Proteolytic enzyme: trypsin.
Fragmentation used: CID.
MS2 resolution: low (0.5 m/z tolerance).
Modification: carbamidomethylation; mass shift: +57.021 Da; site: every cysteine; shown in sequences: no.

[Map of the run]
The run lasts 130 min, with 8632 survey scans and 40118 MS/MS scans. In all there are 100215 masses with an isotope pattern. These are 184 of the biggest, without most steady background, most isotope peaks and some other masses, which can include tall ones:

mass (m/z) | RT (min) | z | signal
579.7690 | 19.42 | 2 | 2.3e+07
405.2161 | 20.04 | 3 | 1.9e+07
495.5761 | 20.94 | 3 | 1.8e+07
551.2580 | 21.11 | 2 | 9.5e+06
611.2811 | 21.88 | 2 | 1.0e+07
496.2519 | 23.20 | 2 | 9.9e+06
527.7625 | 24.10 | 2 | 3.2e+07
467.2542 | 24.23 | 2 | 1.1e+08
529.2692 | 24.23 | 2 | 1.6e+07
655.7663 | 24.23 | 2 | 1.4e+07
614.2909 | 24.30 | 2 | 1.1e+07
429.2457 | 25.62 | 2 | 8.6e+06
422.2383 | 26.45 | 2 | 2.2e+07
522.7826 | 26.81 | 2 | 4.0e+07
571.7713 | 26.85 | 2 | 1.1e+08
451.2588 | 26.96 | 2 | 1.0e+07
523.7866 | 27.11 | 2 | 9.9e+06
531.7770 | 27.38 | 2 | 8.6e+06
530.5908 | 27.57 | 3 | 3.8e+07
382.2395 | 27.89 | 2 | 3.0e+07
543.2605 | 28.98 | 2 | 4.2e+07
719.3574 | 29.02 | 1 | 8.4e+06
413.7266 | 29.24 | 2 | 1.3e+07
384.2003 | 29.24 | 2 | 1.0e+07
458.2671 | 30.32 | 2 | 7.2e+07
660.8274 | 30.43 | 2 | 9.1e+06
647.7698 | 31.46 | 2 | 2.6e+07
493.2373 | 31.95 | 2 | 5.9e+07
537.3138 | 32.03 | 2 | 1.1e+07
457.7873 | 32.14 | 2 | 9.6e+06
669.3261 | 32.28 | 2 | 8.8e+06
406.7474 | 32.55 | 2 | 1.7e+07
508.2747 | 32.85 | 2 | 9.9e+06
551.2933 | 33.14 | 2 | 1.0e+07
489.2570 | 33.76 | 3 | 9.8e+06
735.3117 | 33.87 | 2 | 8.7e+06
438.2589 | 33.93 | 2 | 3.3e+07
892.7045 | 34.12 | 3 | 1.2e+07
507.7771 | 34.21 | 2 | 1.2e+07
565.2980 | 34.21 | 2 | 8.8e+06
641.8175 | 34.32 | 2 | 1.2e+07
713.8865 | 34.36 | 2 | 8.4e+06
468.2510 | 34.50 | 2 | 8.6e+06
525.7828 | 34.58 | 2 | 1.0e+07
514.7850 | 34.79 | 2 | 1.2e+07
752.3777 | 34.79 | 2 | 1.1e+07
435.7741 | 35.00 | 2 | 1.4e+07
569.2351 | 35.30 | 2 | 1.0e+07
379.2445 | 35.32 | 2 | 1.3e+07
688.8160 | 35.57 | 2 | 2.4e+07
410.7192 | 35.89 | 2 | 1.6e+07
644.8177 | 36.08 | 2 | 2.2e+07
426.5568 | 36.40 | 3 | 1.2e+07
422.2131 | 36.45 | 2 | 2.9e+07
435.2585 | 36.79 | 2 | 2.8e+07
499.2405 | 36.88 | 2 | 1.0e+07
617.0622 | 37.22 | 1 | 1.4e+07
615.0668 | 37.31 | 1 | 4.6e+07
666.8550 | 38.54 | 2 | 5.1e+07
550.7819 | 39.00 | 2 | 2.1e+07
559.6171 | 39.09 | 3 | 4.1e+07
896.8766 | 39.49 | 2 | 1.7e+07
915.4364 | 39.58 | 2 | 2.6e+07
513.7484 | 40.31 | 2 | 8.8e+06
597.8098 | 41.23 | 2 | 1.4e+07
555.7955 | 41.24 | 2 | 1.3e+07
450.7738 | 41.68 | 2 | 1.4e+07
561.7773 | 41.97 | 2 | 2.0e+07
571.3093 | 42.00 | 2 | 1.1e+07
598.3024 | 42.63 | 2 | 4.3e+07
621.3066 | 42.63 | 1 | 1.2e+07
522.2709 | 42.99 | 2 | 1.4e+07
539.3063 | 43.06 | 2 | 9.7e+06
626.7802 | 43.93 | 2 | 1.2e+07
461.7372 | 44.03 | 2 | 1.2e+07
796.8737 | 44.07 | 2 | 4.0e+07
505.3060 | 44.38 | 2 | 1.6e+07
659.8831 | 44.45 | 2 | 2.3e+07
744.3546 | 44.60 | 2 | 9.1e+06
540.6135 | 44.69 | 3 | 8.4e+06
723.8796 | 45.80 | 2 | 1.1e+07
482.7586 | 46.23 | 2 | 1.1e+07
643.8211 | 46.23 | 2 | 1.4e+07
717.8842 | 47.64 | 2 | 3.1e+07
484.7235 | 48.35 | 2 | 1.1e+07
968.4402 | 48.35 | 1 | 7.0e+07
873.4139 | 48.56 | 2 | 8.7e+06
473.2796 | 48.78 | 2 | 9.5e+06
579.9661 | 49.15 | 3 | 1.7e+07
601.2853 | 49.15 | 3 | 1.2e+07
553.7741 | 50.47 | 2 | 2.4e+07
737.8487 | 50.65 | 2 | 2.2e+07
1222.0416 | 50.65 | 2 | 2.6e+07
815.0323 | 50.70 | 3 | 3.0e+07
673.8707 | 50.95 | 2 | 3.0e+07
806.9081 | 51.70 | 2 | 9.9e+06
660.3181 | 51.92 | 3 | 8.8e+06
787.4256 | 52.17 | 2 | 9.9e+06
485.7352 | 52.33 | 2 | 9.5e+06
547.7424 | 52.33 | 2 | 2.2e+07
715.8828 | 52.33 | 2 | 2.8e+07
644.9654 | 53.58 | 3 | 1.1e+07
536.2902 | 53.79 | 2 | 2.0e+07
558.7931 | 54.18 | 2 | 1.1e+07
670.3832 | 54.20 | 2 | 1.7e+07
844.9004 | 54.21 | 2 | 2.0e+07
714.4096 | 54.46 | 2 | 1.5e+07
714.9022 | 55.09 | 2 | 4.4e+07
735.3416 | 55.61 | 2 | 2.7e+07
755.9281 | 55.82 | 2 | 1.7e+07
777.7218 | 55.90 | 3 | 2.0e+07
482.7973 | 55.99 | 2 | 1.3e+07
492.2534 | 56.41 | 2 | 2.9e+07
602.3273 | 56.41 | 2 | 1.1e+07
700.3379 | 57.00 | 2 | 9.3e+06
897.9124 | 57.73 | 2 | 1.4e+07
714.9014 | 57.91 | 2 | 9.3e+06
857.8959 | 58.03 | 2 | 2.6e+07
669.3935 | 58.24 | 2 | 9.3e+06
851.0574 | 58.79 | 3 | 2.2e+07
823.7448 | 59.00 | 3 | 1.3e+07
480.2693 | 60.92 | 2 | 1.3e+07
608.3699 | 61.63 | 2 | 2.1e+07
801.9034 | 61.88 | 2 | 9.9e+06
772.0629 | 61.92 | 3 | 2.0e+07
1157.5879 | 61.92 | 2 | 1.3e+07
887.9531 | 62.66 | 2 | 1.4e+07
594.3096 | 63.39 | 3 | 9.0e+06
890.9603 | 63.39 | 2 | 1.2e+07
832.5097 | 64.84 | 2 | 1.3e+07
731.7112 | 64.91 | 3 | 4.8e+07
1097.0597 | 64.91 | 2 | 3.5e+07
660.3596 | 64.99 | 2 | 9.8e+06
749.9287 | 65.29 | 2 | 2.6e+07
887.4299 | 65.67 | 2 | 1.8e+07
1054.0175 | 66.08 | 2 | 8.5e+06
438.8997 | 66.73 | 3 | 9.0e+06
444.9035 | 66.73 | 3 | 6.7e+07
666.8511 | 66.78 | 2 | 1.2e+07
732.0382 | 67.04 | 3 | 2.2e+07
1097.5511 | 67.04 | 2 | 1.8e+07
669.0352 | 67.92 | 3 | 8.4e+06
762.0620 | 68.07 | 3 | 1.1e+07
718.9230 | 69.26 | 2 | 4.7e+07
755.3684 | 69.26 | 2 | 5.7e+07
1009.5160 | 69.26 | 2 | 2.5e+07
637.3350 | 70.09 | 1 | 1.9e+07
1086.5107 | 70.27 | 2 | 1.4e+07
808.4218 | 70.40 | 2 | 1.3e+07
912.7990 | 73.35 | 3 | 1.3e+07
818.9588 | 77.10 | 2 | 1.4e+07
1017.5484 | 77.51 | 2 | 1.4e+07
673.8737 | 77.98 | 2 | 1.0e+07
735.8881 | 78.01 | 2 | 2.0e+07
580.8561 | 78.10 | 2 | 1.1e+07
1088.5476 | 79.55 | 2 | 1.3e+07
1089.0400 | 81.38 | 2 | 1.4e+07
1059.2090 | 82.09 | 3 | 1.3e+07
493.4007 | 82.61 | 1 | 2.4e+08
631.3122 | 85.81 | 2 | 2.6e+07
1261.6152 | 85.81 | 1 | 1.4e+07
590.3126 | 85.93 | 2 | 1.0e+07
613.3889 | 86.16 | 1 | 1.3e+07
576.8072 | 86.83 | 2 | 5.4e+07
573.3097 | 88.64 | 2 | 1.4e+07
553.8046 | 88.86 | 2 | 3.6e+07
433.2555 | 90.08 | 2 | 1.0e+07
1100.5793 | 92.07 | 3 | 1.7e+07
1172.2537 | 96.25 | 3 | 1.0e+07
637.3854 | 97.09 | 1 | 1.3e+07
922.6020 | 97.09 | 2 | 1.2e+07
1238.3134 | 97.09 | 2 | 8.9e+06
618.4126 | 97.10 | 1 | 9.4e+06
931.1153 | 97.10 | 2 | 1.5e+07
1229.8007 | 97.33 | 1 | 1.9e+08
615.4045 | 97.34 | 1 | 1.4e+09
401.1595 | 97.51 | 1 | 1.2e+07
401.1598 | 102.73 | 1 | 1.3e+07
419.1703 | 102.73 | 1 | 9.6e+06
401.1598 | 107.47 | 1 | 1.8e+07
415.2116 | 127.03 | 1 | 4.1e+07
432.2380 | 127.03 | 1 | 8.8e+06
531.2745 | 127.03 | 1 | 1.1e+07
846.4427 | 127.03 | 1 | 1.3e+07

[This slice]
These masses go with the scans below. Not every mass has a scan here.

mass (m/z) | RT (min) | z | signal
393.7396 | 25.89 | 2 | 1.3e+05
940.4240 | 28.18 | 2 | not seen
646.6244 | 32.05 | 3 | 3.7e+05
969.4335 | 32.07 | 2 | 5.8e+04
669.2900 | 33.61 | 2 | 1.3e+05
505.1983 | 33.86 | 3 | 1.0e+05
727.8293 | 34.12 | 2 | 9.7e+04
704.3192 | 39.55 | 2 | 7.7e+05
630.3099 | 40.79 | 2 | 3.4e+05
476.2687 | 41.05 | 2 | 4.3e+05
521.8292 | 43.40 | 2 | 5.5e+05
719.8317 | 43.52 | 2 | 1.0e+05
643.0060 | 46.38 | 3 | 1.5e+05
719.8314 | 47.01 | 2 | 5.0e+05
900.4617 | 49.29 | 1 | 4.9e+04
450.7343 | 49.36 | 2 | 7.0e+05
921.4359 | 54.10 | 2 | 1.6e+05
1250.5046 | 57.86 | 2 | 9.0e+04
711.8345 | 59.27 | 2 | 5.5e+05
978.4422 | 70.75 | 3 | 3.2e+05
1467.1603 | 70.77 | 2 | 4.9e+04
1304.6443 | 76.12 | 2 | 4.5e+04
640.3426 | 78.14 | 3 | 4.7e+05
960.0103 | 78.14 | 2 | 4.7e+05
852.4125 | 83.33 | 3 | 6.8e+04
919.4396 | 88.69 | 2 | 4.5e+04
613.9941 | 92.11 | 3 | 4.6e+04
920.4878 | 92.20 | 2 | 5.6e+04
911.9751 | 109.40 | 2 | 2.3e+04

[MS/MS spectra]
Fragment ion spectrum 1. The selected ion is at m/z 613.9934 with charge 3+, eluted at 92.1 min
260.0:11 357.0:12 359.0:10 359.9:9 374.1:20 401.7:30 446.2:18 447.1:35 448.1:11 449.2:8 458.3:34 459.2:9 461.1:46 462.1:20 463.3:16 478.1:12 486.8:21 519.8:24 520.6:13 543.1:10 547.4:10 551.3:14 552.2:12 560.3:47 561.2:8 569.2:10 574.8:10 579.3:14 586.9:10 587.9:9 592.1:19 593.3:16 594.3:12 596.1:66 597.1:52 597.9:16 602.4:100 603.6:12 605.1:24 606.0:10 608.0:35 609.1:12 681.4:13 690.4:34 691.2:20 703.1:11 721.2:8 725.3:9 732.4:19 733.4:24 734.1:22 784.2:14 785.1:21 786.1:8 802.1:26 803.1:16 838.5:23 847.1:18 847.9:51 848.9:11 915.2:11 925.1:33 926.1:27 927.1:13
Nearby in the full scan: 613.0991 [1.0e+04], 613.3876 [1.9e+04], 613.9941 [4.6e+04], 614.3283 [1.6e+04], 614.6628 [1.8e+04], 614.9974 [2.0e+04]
Assignments: [(260.0, "y2 +LK"), (374.1, "y3 +N"), (461.1, "y4 +S"), (721.2, "y6 +LF"), (925.1, "y8 +GM[Oxidation]"), (519.8, "y9++ +L"), (569.2, "y10++ +V"), (732.4, "y13++ +PTQ"), (802.1, "b7"), (915.2, "b8 +L"), (458.3, "b8++"), (486.8, "b9++ +G"), (560.3, "b10++ +M[Oxidation]"), (690.4, "b12++ +LF"), (359.0, "b3-H2O"), (784.2, "b7-H2O"), (785.1, "b7-NH3"), (703.1, "b6 or y6-H2O"), (786.1, "b7-NH3 13C"), (803.1, "b7 13C")]
Candidate peptides: {"QFTPTQVLGM[Oxidation]LFSNLK": "99%"}

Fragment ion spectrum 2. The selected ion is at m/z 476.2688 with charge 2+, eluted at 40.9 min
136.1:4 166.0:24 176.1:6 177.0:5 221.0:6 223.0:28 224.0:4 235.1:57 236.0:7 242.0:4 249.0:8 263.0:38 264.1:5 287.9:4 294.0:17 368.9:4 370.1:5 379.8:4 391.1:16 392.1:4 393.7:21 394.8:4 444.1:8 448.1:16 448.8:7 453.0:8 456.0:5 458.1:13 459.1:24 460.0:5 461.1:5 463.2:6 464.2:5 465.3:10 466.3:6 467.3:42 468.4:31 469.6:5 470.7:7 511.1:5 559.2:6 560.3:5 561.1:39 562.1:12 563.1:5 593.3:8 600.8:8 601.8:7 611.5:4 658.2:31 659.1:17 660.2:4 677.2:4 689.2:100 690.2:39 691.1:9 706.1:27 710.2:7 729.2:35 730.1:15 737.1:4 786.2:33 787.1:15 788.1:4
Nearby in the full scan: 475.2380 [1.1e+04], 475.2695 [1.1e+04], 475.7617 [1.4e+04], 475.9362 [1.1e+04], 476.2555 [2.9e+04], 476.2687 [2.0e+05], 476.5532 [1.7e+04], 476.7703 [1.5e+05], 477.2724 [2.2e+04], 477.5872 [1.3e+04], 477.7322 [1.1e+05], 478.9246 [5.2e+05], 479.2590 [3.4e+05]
Assignments: [(166.0, "y1 +F"), (223.0, "y2 +G"), (294.0, "y3 +A"), (561.1, "y6 +PAV"), (689.2, "y7 +K"), (263.0, "b2 +YV"), (391.1, "b3 +K"), (559.2, "b5 +PA"), (658.2, "b6 +V"), (729.2, "b7 +A"), (786.2, "b8 +G"), (393.7, "b8++"), (235.1, "a2"), (467.3, "p-H2O++"), (392.1, "b3 13C"), (562.1, "y6 13C"), (659.1, "b6 13C"), (690.2, "y7 13C"), (730.1, "b7 13C"), (787.1, "b8 13C")]
Candidate peptides: {"YVKPAVAGF": "99%"}

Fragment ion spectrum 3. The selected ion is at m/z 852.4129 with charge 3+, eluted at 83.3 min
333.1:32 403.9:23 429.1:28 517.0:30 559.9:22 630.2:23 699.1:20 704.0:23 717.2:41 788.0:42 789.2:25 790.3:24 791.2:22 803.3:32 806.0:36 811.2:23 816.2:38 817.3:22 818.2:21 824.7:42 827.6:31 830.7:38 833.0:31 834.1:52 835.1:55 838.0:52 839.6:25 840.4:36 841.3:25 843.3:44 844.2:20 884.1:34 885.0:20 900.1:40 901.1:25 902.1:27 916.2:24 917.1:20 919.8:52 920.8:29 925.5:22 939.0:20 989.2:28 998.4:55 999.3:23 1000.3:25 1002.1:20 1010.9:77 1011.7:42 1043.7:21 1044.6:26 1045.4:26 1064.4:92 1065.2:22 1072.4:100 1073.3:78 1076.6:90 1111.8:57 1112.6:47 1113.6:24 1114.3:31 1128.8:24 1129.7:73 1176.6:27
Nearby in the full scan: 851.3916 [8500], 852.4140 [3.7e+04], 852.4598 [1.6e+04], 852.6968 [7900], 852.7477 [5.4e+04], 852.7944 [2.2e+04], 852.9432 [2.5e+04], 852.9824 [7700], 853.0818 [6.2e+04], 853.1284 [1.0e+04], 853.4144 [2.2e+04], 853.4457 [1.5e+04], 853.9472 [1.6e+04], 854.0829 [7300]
Assignments: [(333.1, "y3 +EGK"), (403.9, "y4 +A"), (517.0, "y5 +L"), (630.2, "y6 +L"), (717.2, "y7 +S"), (998.4, "y19++"), (1064.4, "y20++ +M"), (429.1, "b4"), (803.3, "b8"), (827.6, "b15++"), (884.1, "b16++ +I"), (919.8, "b17++ +A"), (1076.6, "b20++ +SLL"), (1111.8, "b21++ +A"), (1176.6, "b22++ +E"), (1010.9, "b19-H2O++")]
Candidate peptides: {"DTLVMGADNYQTESEIASLLAEGK": "99%"}

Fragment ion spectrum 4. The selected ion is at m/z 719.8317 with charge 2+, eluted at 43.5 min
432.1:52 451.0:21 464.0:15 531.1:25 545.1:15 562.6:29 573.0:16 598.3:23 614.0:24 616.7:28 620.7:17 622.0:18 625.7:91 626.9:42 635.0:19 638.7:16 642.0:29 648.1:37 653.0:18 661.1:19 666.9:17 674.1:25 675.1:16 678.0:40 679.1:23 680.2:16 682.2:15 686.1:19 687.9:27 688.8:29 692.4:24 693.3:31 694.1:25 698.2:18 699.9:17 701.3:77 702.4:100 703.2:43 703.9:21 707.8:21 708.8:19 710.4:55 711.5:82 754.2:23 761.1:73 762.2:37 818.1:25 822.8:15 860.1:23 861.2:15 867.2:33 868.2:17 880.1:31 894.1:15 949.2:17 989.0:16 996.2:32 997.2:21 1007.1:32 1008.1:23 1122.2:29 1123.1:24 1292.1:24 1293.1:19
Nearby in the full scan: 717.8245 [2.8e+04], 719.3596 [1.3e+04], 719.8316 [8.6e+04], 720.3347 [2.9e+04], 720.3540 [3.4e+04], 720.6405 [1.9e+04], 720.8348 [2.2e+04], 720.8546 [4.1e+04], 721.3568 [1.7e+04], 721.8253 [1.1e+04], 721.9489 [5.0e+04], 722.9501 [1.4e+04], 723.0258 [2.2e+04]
Assignments: [(432.1, "y4"), (545.1, "y5 +I"), (674.1, "y6 +E"), (761.1, "y7 +S"), (860.1, "y8 +V"), (625.7, "y11++ +QDM[Oxidation]"), (678.0, "b6"), (894.1, "b8 +SE"), (1292.1, "b12"), (661.1, "b6-NH3"), (1007.1, "y9 or b9"), (1122.2, "b10 or y10"), (710.4, "p-H2O++"), (711.5, "p-NH3++"), (679.1, "b6 13C"), (762.2, "y7 13C"), (861.2, "y8 13C"), (1293.1, "b12 13C")]
Candidate peptides: {"GMQDM[Oxidation]VSEIDAVK": "95%"}

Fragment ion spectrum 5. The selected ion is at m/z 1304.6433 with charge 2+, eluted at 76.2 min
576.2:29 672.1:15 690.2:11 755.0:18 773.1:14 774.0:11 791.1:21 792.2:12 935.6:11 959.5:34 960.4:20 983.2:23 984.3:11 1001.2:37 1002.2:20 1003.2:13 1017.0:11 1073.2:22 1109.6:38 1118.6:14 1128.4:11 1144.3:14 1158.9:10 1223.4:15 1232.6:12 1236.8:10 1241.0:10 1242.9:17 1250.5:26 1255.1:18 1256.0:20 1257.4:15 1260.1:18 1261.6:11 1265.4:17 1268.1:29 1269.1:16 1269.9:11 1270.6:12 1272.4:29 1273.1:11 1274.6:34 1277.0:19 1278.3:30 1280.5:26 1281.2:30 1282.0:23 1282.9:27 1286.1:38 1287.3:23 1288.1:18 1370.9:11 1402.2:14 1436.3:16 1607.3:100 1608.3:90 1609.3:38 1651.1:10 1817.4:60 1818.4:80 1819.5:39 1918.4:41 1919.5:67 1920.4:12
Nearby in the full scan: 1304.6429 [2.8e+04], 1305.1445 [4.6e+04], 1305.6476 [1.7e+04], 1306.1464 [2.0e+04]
Assignments: [(576.2, "y5"), (1280.5, "y11"), (1109.6, "y19++"), (690.2, "b6"), (791.1, "b7 +T"), (1001.2, "b9 +PI"), (672.1, "b6-H2O"), (773.1, "b7-H2O"), (983.2, "b9-H2O"), (792.2, "b7 13C"), (984.3, "b9-H2O 13C"), (1002.2, "b9 13C")]
Candidate peptides: {"STSDWITPIPDDYNSQLVSLTQK": "90%"}

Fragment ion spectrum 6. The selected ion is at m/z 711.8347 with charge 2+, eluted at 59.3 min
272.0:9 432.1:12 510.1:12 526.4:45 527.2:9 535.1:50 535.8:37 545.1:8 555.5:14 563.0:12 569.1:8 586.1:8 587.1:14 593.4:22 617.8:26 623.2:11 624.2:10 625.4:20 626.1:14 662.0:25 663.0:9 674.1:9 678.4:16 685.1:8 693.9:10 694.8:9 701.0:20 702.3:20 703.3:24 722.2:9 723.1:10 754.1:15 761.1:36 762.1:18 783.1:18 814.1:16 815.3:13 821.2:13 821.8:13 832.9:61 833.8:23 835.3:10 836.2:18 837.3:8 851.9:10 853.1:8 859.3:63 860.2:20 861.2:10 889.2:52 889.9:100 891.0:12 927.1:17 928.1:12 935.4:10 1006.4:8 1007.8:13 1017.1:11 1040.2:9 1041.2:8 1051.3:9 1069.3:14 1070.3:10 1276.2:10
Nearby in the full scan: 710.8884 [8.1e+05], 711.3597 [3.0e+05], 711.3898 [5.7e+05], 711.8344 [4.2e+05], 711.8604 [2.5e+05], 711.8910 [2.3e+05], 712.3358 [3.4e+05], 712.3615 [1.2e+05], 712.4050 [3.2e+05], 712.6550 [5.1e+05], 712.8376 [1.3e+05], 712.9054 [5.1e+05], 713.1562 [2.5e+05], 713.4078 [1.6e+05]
Compared with scan 4, the neutral mass is about 15.99 Da lighter. Recurring here: that scan's y6 and y7. Moved by the same mass, divided by the ion's charge: scan 4's b6 to 662.0, b12 to 1276.2, y11++ to 617.8.
Assignments: [(674.1, "y6"), (761.1, "y7 +S"), (617.8, "y11++"), (563.0, "b5"), (662.0, "b6 +V"), (1276.2, "b12"), (535.1, "a5"), (432.1, "y4 or b4"), (663.0, "b6 13C"), (762.1, "y7 13C")]
Candidate peptides: {"GMQDMVSEIDAVK": "90%"}

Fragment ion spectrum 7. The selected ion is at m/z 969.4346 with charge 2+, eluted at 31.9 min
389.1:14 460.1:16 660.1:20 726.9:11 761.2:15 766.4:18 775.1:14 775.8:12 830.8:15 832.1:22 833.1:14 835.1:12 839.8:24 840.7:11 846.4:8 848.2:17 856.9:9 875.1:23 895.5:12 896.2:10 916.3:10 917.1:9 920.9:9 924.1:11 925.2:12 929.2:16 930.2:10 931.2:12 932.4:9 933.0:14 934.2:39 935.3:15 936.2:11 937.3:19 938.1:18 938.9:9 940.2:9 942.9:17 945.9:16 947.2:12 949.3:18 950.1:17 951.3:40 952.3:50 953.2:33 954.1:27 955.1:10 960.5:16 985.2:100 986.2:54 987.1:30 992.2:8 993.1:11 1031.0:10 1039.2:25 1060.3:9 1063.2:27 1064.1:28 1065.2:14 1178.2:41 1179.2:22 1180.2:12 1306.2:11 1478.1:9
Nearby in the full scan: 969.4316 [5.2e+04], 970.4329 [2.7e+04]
Assignments: [(389.1, "y3 +LEK"), (460.1, "y4 +A"), (660.1, "y6 +AE"), (761.2, "y7 +T"), (832.1, "y8 +A"), (992.2, "y9 +C"), (1063.2, "y10 +A"), (1178.2, "y11 +D"), (1306.2, "y12 +K"), (839.8, "y15++ +EEN"), (875.1, "b7"), (945.9, "b8 +A"), (929.2, "b8-NH3"), (775.1, "y14++ or b14++"), (960.5, "p-H2O++"), (833.1, "y8 13C"), (930.2, "b8-NH3 13C"), (1179.2, "y11 13C")]
Candidate peptides: {"MQEENKDACATAEALEK": "99%"}

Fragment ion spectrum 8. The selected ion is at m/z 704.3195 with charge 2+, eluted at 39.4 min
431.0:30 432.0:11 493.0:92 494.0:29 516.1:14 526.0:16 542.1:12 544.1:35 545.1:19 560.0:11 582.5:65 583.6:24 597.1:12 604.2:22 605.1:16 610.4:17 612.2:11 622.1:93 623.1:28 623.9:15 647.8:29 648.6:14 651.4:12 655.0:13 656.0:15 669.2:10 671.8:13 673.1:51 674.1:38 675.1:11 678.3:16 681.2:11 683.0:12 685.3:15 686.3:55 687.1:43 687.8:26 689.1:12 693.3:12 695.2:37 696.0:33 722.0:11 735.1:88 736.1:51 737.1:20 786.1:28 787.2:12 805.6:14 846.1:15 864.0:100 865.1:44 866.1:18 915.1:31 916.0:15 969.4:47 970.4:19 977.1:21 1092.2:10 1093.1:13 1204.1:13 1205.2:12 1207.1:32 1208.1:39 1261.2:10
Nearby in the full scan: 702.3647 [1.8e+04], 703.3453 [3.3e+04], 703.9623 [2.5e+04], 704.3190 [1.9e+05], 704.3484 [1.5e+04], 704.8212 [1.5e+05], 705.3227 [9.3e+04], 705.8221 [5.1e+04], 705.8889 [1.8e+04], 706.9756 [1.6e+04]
Assignments: [(493.0, "y4"), (622.1, "y5 +E"), (735.1, "y6 +I"), (864.0, "y7 +E"), (977.1, "y8 +L"), (1092.2, "y9 +D"), (1207.1, "y10 +D"), (647.8, "y11++ +S"), (431.0, "b4"), (544.1, "b5 +L"), (673.1, "b6 +E"), (786.1, "b7 +I"), (915.1, "b8 +E"), (1204.1, "b10 +CE"), (1261.2, "b11 +G"), (526.0, "b5-H2O"), (516.1, "a5"), (695.2, "p-H2O++"), (432.0, "b4 13C"), (494.0, "y4 13C"), (623.1, "y5 13C"), (736.1, "y6 13C"), (787.2, "b7 13C"), (865.1, "y7 13C"), (916.0, "b8 13C"), (1205.2, "b10 13C")]
Candidate peptides: {"ISDDLEIECEGK": "50%", "ISDDLELECEGK": "50%"}
The I/L forms fit the peaks equally well.

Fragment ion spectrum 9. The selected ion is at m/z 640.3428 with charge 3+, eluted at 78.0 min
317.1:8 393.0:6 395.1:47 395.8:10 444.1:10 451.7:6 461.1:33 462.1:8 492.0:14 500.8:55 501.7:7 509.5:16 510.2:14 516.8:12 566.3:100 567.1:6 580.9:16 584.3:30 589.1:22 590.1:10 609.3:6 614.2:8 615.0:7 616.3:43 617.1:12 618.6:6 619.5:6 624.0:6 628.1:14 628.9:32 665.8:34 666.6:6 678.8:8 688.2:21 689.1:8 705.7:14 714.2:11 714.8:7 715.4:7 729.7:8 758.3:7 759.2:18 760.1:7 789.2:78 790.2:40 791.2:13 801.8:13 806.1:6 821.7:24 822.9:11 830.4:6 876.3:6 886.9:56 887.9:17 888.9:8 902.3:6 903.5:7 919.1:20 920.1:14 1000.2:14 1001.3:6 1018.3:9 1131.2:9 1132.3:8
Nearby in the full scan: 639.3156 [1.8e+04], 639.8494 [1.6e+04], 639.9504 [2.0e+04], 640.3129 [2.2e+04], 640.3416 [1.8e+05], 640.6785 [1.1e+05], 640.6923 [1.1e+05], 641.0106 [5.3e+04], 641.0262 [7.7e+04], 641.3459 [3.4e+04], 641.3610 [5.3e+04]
Assignments: [(317.1, "y3 +GIK"), (461.1, "y5 +GS"), (589.1, "y6 +Q"), (688.2, "y7 +V"), (759.2, "y8 +A"), (444.1, "y9++ +Q"), (500.8, "y10++ +L"), (903.5, "y17++"), (806.1, "b7"), (919.1, "b8 +I"), (516.8, "b9++ +L"), (580.9, "b10++ +Q"), (616.3, "b11++ +A"), (665.8, "b12++ +V"), (729.7, "b13++ +Q"), (758.3, "b14++ +G"), (801.8, "b15++ +S"), (830.4, "b16++ +G"), (886.9, "b17++ +I"), (462.1, "y5 13C"), (590.1, "y6 13C"), (689.1, "y7 13C"), (760.1, "y8 13C"), (920.1, "b8 13C")]
Candidate peptides: {"IYDLDEGILQAVQGSGIK": "99%"}

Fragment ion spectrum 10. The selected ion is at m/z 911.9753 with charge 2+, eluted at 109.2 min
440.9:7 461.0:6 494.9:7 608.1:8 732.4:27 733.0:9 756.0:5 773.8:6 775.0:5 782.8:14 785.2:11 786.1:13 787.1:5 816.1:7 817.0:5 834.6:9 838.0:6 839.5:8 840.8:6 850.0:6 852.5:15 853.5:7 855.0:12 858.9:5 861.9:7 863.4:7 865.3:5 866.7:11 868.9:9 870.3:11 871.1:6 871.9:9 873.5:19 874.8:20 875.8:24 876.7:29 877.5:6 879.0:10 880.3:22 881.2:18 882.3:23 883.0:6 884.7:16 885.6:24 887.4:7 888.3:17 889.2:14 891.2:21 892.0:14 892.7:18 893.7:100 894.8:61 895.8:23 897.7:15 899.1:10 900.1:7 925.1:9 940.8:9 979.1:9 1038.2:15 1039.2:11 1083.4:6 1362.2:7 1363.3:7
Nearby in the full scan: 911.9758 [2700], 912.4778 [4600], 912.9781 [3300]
Assignments: [(732.4, "y13++"), (782.8, "y14++ +T"), (785.2, "b7"), (880.3, "b8-H2O")]
Candidate peptides: {"[Gln->pyro-Glu]-QFTPTQVLGM[Oxidation]LFSNLK": "90%"}

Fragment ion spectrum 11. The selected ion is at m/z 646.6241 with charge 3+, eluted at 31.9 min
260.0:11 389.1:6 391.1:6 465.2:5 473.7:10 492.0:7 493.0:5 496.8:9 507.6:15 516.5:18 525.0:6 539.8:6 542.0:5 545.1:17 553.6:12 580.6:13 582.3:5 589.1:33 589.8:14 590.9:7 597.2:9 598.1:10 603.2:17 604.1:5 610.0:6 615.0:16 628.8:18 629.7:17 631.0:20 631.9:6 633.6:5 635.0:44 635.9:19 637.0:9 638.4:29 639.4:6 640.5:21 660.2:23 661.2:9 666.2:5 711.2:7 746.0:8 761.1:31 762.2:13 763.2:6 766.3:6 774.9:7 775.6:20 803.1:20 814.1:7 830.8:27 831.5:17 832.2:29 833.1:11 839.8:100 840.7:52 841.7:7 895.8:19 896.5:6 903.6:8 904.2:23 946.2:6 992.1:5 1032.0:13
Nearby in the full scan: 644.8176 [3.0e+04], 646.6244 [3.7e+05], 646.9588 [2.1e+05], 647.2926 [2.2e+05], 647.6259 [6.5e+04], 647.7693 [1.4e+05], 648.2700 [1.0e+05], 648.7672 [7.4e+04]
Same neutral mass as scan 7, in a different charge state and at about the same time. Shared peaks include scan 7's b8, y6, y7, y8, y9 and y15++.
Assignments: [(589.1, "y5"), (660.2, "y6 +A"), (761.1, "y7 +T"), (832.2, "y8 +A"), (992.1, "y9 +C"), (496.8, "y9++"), (589.8, "y11++ +DA"), (839.8, "y15++"), (904.2, "y16++ +Q"), (260.0, "b2 +MQ"), (946.2, "b8"), (473.7, "b8++"), (553.6, "b9++ +C"), (896.5, "b16++"), (830.8, "y15-H2O++"), (615.0, "b5-NH3"), (666.2, "b12-H2O++"), (775.6, "b14++ or y14++"), (640.5, "p-H2O+++"), (661.2, "y6 13C"), (762.2, "y7 13C"), (833.1, "y8 13C")]
Candidate peptides: {"MQEENKDACATAEALEK": "99%"}

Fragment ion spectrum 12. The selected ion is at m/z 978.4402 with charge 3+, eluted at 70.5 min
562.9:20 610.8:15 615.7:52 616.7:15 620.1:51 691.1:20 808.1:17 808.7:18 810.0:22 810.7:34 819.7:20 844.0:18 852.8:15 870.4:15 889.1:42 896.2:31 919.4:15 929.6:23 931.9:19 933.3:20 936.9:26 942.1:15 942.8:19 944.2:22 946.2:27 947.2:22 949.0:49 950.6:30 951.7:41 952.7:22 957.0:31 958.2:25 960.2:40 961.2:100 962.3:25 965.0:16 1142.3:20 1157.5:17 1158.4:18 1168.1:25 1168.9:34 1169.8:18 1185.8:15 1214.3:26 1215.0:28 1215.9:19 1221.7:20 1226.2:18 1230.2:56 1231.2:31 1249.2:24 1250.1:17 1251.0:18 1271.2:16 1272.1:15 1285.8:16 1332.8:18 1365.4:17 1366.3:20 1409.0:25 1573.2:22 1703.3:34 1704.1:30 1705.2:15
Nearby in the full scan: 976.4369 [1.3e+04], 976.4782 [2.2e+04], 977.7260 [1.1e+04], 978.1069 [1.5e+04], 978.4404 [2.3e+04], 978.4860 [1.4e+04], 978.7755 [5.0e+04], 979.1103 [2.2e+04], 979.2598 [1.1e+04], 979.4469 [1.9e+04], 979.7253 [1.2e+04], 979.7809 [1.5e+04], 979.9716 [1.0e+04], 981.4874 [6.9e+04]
Assignments: [(562.9, "y5"), (620.1, "y6 +G"), (691.1, "y7 +A"), (949.0, "y9 +EE"), (1230.2, "y12 +PAL"), (615.7, "y12++"), (896.2, "y17++"), (931.9, "y18++ +A"), (1142.3, "b11"), (1271.2, "b12 +E"), (1703.3, "b16"), (1157.5, "b22++"), (1185.8, "b23++ +G"), (1221.7, "b24++ +A"), (1285.8, "b25++ +E"), (1231.2, "y12 13C"), (1272.1, "b12 13C"), (1704.1, "b16 13C")]
Candidate peptides: {"LGLSIEEEEAAEDADMPALEEAGAEESK": "90%"}

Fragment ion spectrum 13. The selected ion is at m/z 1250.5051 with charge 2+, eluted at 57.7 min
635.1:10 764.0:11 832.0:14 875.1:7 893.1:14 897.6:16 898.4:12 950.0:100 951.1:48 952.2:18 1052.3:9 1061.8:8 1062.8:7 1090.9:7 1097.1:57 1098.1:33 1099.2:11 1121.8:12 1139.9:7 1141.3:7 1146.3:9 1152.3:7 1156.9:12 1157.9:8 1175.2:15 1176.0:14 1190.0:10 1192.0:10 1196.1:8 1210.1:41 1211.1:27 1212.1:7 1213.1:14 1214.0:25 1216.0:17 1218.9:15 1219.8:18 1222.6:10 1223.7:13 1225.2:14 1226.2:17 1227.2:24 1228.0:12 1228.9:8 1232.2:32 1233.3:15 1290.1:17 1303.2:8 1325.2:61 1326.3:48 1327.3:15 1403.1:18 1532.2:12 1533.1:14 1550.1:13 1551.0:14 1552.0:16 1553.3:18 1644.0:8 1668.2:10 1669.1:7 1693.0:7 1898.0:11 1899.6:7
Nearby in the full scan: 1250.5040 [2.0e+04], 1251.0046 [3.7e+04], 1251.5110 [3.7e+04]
Assignments: [(635.1, "y5"), (764.0, "y6 +E"), (893.1, "y7 +E"), (950.0, "y8 +G"), (1097.1, "y9 +F"), (1210.1, "y10 +L"), (1325.2, "y11 +D"), (1553.3, "y13 +DI"), (832.0, "b9"), (1175.2, "b12 +DDI"), (1290.1, "b13 +D"), (1403.1, "b14 +L"), (1550.1, "b15 +F"), (875.1, "y7-H2O"), (1532.2, "b15-H2O"), (951.1, "y8 13C"), (1098.1, "y9 13C"), (1211.1, "y10 13C"), (1326.3, "y11 13C"), (1551.0, "b15 13C")]
Candidate peptides: {"ASAAADDDDDDIDLFGEETEEEK": "90%"}

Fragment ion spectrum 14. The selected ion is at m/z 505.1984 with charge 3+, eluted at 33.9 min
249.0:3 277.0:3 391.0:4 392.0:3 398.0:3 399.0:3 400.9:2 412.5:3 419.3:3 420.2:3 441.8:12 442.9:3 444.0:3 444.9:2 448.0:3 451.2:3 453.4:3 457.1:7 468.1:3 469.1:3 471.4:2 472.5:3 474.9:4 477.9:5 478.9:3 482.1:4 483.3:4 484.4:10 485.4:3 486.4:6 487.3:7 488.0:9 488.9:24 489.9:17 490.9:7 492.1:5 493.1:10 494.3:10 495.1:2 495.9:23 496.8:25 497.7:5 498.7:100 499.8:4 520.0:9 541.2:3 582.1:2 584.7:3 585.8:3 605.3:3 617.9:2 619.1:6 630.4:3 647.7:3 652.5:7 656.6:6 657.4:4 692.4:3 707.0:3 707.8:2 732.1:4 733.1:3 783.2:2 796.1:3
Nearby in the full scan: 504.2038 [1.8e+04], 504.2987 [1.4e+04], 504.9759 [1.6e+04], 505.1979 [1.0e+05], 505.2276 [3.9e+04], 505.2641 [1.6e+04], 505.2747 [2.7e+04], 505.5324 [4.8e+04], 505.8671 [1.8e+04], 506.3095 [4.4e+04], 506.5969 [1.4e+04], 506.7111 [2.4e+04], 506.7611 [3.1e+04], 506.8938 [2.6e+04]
Assignments: -
Candidate peptides: no confident match

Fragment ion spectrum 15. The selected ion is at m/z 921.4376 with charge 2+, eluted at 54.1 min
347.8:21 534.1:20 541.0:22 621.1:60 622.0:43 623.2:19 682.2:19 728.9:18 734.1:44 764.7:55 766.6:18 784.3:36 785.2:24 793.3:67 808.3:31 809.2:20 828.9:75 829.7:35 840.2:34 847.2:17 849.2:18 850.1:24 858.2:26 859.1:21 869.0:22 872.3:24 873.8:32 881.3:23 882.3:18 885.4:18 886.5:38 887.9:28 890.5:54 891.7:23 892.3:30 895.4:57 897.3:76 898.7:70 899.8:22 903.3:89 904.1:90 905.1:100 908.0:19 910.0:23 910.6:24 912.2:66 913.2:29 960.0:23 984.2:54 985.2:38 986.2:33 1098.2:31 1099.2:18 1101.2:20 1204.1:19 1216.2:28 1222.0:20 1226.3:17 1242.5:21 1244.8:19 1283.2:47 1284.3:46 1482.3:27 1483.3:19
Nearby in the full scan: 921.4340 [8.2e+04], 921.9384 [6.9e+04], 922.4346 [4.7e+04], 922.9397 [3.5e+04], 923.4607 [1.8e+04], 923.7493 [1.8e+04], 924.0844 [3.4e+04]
Assignments: [(347.8, "y3 +NSK"), (534.1, "y4 +W"), (621.1, "y5 +S"), (734.1, "y6 +L"), (897.3, "y7 +Y"), (984.2, "y8 +S"), (1226.3, "y10 +EI"), (1283.2, "y11 +G"), (1482.3, "y13 +AQ"), (849.2, "y16++ +GSA"), (858.2, "b10"), (541.0, "b7-H2O"), (840.2, "b10-H2O or y16-H2O++"), (912.2, "p-H2O++"), (985.2, "y8 13C"), (1284.3, "y11 13C"), (1483.3, "y13 13C")]
Candidate peptides: {"GSGSAAQGEISYLSWNSK": "99%"}

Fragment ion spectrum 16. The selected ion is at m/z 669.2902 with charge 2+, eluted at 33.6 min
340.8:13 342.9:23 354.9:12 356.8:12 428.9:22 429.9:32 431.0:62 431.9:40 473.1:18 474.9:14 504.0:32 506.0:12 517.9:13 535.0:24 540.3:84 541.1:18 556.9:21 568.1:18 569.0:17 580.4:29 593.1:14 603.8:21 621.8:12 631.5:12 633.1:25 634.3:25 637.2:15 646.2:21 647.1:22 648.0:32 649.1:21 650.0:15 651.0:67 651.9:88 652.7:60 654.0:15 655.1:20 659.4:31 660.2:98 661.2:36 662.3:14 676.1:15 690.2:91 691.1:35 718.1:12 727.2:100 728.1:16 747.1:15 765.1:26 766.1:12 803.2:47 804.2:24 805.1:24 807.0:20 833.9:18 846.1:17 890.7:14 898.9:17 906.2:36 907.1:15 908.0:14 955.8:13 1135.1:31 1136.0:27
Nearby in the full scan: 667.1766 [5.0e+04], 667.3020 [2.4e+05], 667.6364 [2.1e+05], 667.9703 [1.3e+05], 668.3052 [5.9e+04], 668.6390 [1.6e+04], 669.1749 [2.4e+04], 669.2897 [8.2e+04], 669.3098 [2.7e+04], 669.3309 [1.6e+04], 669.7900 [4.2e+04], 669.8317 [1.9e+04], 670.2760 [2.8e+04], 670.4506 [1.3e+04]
Assignments: -
Candidate peptides: no peptide assigned

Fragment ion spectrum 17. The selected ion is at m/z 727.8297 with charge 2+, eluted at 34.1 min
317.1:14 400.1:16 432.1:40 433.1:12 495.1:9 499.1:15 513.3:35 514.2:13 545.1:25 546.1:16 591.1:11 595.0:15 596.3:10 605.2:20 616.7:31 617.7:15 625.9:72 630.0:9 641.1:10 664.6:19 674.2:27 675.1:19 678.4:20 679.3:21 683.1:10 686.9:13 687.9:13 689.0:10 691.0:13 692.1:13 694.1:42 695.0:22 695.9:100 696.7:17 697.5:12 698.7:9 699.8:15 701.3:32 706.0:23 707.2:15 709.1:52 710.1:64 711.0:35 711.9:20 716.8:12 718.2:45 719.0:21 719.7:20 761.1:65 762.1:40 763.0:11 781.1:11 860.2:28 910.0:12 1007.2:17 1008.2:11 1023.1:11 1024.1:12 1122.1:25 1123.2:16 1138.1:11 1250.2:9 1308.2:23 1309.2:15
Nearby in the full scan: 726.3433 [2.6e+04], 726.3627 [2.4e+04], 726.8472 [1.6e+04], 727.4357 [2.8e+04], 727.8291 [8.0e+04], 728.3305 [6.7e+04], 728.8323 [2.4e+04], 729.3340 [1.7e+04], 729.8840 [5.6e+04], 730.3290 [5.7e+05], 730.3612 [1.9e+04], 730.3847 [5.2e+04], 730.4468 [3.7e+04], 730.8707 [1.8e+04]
Relative to scan 4, the neutral mass is about 16.00 Da heavier. Shared peaks include scan 4's y4, y5, y6, y7, y8 and y11++. Shifted by that mass: that scan's b6 to 694.1, b8 to 910.0, b12 to 1308.2.
Assignments: [(317.1, "y3 +AVK"), (432.1, "y4 +D"), (545.1, "y5 +I"), (674.2, "y6 +E"), (761.1, "y7 +S"), (860.2, "y8 +V"), (1007.2, "y9 +M[Oxidation]"), (1250.2, "y11 +QD"), (625.9, "y11++"), (595.0, "b5"), (694.1, "b6 +V"), (781.1, "b7 +S"), (910.0, "b8 +E"), (1023.1, "b9 +I"), (1138.1, "b10 +D"), (1308.2, "b12 +AV"), (433.1, "y4 13C"), (695.0, "b6 13C"), (762.1, "y7 13C"), (1008.2, "y9 13C"), (1309.2, "b12 13C")]
Candidate peptides: {"GM[Oxidation]QDM[Oxidation]VSEIDAVK": "99%"}

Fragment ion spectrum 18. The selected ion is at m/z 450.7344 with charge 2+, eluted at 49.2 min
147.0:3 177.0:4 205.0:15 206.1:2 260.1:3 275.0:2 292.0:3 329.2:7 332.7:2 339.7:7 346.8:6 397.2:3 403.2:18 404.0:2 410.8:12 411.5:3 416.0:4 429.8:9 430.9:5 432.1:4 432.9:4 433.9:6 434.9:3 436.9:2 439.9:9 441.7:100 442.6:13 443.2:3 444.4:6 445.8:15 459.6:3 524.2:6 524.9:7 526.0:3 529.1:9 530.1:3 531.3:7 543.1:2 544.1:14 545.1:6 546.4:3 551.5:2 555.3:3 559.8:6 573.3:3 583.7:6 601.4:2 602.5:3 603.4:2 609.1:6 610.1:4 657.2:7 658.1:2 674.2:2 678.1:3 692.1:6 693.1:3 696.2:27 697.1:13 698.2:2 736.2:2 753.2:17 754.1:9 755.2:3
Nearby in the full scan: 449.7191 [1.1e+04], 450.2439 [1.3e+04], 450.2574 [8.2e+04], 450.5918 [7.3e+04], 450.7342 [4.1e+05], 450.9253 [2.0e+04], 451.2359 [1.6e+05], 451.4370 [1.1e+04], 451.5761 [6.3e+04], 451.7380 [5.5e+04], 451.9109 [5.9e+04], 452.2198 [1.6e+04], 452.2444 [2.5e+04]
Assignments: [(147.0, "y1 +K"), (260.1, "y2 +I"), (445.8, "y3 +W"), (609.1, "y4 +Y"), (696.2, "y5 +S"), (753.2, "y6 +G"), (205.0, "b2 +FG"), (292.0, "b3 +S"), (678.1, "y5-H2O"), (177.0, "a2"), (441.7, "p-H2O++"), (697.1, "y5 13C")]
Candidate peptides: {"FGSYWIK": "85%", "none of these": "15%"}

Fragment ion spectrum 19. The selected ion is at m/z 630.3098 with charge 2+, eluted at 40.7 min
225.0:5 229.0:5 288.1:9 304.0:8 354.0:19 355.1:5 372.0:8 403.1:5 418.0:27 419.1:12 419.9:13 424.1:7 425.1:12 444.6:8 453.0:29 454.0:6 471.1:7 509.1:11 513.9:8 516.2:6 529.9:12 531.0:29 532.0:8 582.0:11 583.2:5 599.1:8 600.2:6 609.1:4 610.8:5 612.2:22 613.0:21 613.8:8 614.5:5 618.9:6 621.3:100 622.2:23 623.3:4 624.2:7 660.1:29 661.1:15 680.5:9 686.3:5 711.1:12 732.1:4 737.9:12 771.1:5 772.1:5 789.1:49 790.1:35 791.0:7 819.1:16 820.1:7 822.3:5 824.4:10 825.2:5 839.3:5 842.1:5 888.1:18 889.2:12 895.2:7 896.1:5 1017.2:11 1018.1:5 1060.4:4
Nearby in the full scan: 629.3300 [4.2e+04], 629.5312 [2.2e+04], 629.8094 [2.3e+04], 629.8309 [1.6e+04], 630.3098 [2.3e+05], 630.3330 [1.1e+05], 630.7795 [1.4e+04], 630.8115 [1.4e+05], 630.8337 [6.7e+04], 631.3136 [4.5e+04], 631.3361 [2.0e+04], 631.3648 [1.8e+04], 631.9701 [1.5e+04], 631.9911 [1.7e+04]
Assignments: [(304.0, "y2 +ER"), (418.0, "y3 +N"), (531.0, "y4 +L"), (660.1, "y5 +E"), (789.1, "y6 +E"), (888.1, "y7 +V"), (444.6, "y7++"), (1017.2, "y8 +E"), (509.1, "y8++"), (372.0, "b3 +ELE"), (471.1, "b4 +V"), (842.1, "b7 +EEL"), (513.9, "y4-NH3"), (771.1, "y6-H2O"), (772.1, "y6-NH3"), (225.0, "b2-H2O"), (354.0, "b3-H2O"), (453.0, "b4-H2O"), (582.0, "b5-H2O"), (711.1, "b6-H2O"), (621.3, "p-H2O++"), (355.1, "b3-H2O 13C"), (532.0, "y4 13C"), (583.2, "b5-H2O 13C"), (661.1, "y5 13C"), (889.2, "y7 13C"), (1018.1, "y8 13C")]
Candidate peptides: {"ELEVEELNER": "99%"}

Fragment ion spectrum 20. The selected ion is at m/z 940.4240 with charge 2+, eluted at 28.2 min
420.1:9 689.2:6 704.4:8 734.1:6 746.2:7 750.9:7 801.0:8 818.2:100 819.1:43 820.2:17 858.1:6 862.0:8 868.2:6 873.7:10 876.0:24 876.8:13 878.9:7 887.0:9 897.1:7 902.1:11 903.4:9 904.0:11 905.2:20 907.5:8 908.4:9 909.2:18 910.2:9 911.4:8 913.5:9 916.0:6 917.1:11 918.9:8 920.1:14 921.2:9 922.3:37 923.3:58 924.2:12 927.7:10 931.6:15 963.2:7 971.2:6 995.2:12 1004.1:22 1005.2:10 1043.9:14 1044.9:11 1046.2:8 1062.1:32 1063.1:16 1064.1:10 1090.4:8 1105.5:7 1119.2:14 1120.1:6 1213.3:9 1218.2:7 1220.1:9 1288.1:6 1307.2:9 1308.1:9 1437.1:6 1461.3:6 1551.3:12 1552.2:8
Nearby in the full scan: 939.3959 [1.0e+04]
Assignments: [(420.1, "y4"), (818.2, "y8"), (1004.1, "y10 +GE"), (1119.2, "y11 +D"), (1307.2, "y13 +ST"), (1551.3, "y15 +DE"), (876.0, "b9"), (1062.1, "b11 +GE"), (1288.1, "b13 +PE"), (858.1, "b9-H2O"), (905.2, "y18++ or a10"), (819.1, "y8 13C"), (876.8, "b9 13C"), (1005.2, "y10 13C"), (1063.1, "b11 13C"), (1120.1, "y11 13C"), (1308.1, "y13 13C"), (1552.2, "y15 13C")]
Candidate peptides: {"ASAVDESTDGEPETASVSK": "99%"}

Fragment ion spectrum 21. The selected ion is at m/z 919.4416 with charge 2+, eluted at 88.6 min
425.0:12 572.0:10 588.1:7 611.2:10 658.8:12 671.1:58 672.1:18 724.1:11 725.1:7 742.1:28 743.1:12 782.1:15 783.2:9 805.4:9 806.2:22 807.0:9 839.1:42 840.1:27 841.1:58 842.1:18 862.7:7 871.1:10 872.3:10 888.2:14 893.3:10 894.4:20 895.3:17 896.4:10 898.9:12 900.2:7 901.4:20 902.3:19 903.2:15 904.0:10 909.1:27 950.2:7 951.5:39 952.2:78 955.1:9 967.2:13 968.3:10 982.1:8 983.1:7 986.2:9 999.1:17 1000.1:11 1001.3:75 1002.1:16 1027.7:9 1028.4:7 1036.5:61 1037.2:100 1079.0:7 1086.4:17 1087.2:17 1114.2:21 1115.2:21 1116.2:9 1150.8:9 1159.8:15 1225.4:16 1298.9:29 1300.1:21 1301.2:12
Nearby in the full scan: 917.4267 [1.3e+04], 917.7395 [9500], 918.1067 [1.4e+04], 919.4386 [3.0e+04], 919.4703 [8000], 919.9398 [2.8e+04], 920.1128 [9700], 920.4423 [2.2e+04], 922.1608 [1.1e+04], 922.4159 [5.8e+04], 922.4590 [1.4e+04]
Assignments: [(782.1, "y6"), (839.1, "y7 +G"), (967.2, "y8 +Q"), (1114.2, "y9 +F"), (862.7, "y13++"), (724.1, "b5"), (871.1, "b6 +F"), (999.1, "b7 +Q"), (950.2, "y8-NH3"), (982.1, "b7-NH3"), (1028.4, "a8"), (783.2, "y6 13C"), (840.1, "y7 13C"), (968.3, "y8 13C"), (1000.1, "b7 13C")]
Candidate peptides: {"LNYFWFQGPDTFFR": "90%"}

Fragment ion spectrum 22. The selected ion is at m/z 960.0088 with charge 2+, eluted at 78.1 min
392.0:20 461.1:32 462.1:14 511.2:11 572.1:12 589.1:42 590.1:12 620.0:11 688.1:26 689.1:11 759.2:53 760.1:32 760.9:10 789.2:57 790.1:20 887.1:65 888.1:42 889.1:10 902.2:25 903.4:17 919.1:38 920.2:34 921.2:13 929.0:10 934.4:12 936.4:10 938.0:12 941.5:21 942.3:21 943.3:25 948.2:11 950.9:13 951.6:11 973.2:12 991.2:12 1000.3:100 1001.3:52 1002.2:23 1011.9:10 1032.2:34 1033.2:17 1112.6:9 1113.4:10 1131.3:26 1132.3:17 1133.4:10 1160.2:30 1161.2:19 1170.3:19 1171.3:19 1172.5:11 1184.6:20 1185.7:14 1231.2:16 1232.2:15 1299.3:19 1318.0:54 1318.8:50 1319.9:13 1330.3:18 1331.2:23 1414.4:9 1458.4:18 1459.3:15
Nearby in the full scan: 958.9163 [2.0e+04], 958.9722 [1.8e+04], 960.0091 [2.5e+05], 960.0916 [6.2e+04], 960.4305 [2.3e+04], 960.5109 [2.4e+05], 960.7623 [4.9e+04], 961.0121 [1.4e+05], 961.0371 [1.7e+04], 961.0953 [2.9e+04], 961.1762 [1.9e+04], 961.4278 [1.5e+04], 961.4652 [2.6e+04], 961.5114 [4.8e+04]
Same neutral mass as scan 9, in a different charge state and at about the same time. Shared peaks include scan 9's b8, y5, y6, y7 and y8.
Assignments: [(461.1, "y5"), (589.1, "y6 +Q"), (688.1, "y7 +V"), (759.2, "y8 +A"), (887.1, "y9 +Q"), (1000.3, "y10 +L"), (1113.4, "y11 +I"), (1170.3, "y12 +G"), (1299.3, "y13 +E"), (1414.4, "y14 +D"), (392.0, "b3 +IYD"), (620.0, "b5 +LD"), (919.1, "b8 +EGI"), (1032.2, "b9 +L"), (1160.2, "b10 +Q"), (1330.3, "b12 +AV"), (1458.4, "b13 +Q"), (572.1, "y6-NH3"), (950.9, "p-H2O++"), (590.1, "y6 13C"), (689.1, "y7 13C"), (760.1, "y8 13C"), (888.1, "y9 13C"), (1001.3, "y10 13C"), (1033.2, "b9 13C"), (1161.2, "b10 13C"), (1459.3, "b13 13C")]
Candidate peptides: {"IYDLDEGILQAVQGSGIK": "99%"}

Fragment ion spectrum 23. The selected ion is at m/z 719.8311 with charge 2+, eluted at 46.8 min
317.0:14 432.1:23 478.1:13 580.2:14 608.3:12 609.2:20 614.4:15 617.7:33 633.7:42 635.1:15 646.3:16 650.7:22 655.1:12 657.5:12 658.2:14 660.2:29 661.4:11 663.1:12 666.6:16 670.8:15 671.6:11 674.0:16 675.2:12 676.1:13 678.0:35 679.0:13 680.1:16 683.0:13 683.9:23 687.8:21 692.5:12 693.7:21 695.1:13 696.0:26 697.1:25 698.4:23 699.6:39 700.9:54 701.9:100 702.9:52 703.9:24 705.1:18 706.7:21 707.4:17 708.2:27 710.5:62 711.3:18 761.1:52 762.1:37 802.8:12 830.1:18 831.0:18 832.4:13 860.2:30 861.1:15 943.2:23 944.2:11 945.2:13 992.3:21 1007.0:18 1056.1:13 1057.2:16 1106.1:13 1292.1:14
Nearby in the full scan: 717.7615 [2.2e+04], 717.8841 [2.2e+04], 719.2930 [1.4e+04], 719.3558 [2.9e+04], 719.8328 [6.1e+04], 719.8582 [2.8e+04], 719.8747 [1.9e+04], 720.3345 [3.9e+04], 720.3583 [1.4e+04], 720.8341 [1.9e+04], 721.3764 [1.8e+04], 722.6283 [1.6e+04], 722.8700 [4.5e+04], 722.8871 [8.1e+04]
Same precursor as scan 4, but 3 min later. A modification may sit on another residue here, which would move the fragments between the two sites. Recurring here: that scan's b6, y4, y6, y7 and y8.
Assignments: [(317.0, "y3 +AVK"), (432.1, "y4 +D"), (674.0, "y6 +EI"), (761.1, "y7 +S"), (860.2, "y8 +V"), (617.7, "y11++ +QDM"), (678.0, "b6"), (710.5, "p-H2O++"), (679.0, "b6 13C"), (861.1, "y8 13C")]
Candidate peptides: {"GM[Oxidation]QDMVSEIDAVK": "85%", "GMQDM[Oxidation]VSEIDAVK": "15%"}
The doubt is over which residue is modified.

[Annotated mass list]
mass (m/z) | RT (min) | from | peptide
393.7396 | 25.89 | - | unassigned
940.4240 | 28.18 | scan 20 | ASAVDESTDGEPETASVSK
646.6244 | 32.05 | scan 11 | MQEENKDACATAEALEK
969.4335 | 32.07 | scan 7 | MQEENKDACATAEALEK
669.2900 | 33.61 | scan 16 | unassigned
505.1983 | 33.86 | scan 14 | unassigned
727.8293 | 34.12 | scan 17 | GM[Oxidation]QDM[Oxidation]VSEIDAVK
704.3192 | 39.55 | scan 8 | ISDDLEIECEGK (I or L uncertain)
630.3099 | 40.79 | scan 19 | ELEVEELNER
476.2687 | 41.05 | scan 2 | YVKPAVAGF
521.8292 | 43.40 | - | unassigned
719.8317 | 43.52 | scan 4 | GMQDM[Oxidation]VSEIDAVK
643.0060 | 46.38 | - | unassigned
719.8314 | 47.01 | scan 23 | GM[Oxidation]QDMVSEIDAVK (site uncertain)
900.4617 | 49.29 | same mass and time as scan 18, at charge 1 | FGSYWIK
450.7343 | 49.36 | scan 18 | FGSYWIK
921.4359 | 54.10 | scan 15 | GSGSAAQGEISYLSWNSK
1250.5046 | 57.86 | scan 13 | ASAAADDDDDDIDLFGEETEEEK
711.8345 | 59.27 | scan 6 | GMQDMVSEIDAVK
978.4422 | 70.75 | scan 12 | LGLSIEEEEAAEDADMPALEEAGAEESK
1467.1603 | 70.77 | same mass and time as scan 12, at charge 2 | LGLSIEEEEAAEDADMPALEEAGAEESK
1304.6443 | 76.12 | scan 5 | STSDWITPIPDDYNSQLVSLTQK
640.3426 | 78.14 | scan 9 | IYDLDEGILQAVQGSGIK
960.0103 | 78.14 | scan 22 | IYDLDEGILQAVQGSGIK
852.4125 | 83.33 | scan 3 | DTLVMGADNYQTESEIASLLAEGK
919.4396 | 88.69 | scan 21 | LNYFWFQGPDTFFR
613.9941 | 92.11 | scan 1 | QFTPTQVLGM[Oxidation]LFSNLK
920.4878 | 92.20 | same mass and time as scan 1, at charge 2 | QFTPTQVLGM[Oxidation]LFSNLK
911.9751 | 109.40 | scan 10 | [Gln->pyro-Glu]-QFTPTQVLGM[Oxidation]LFSNLK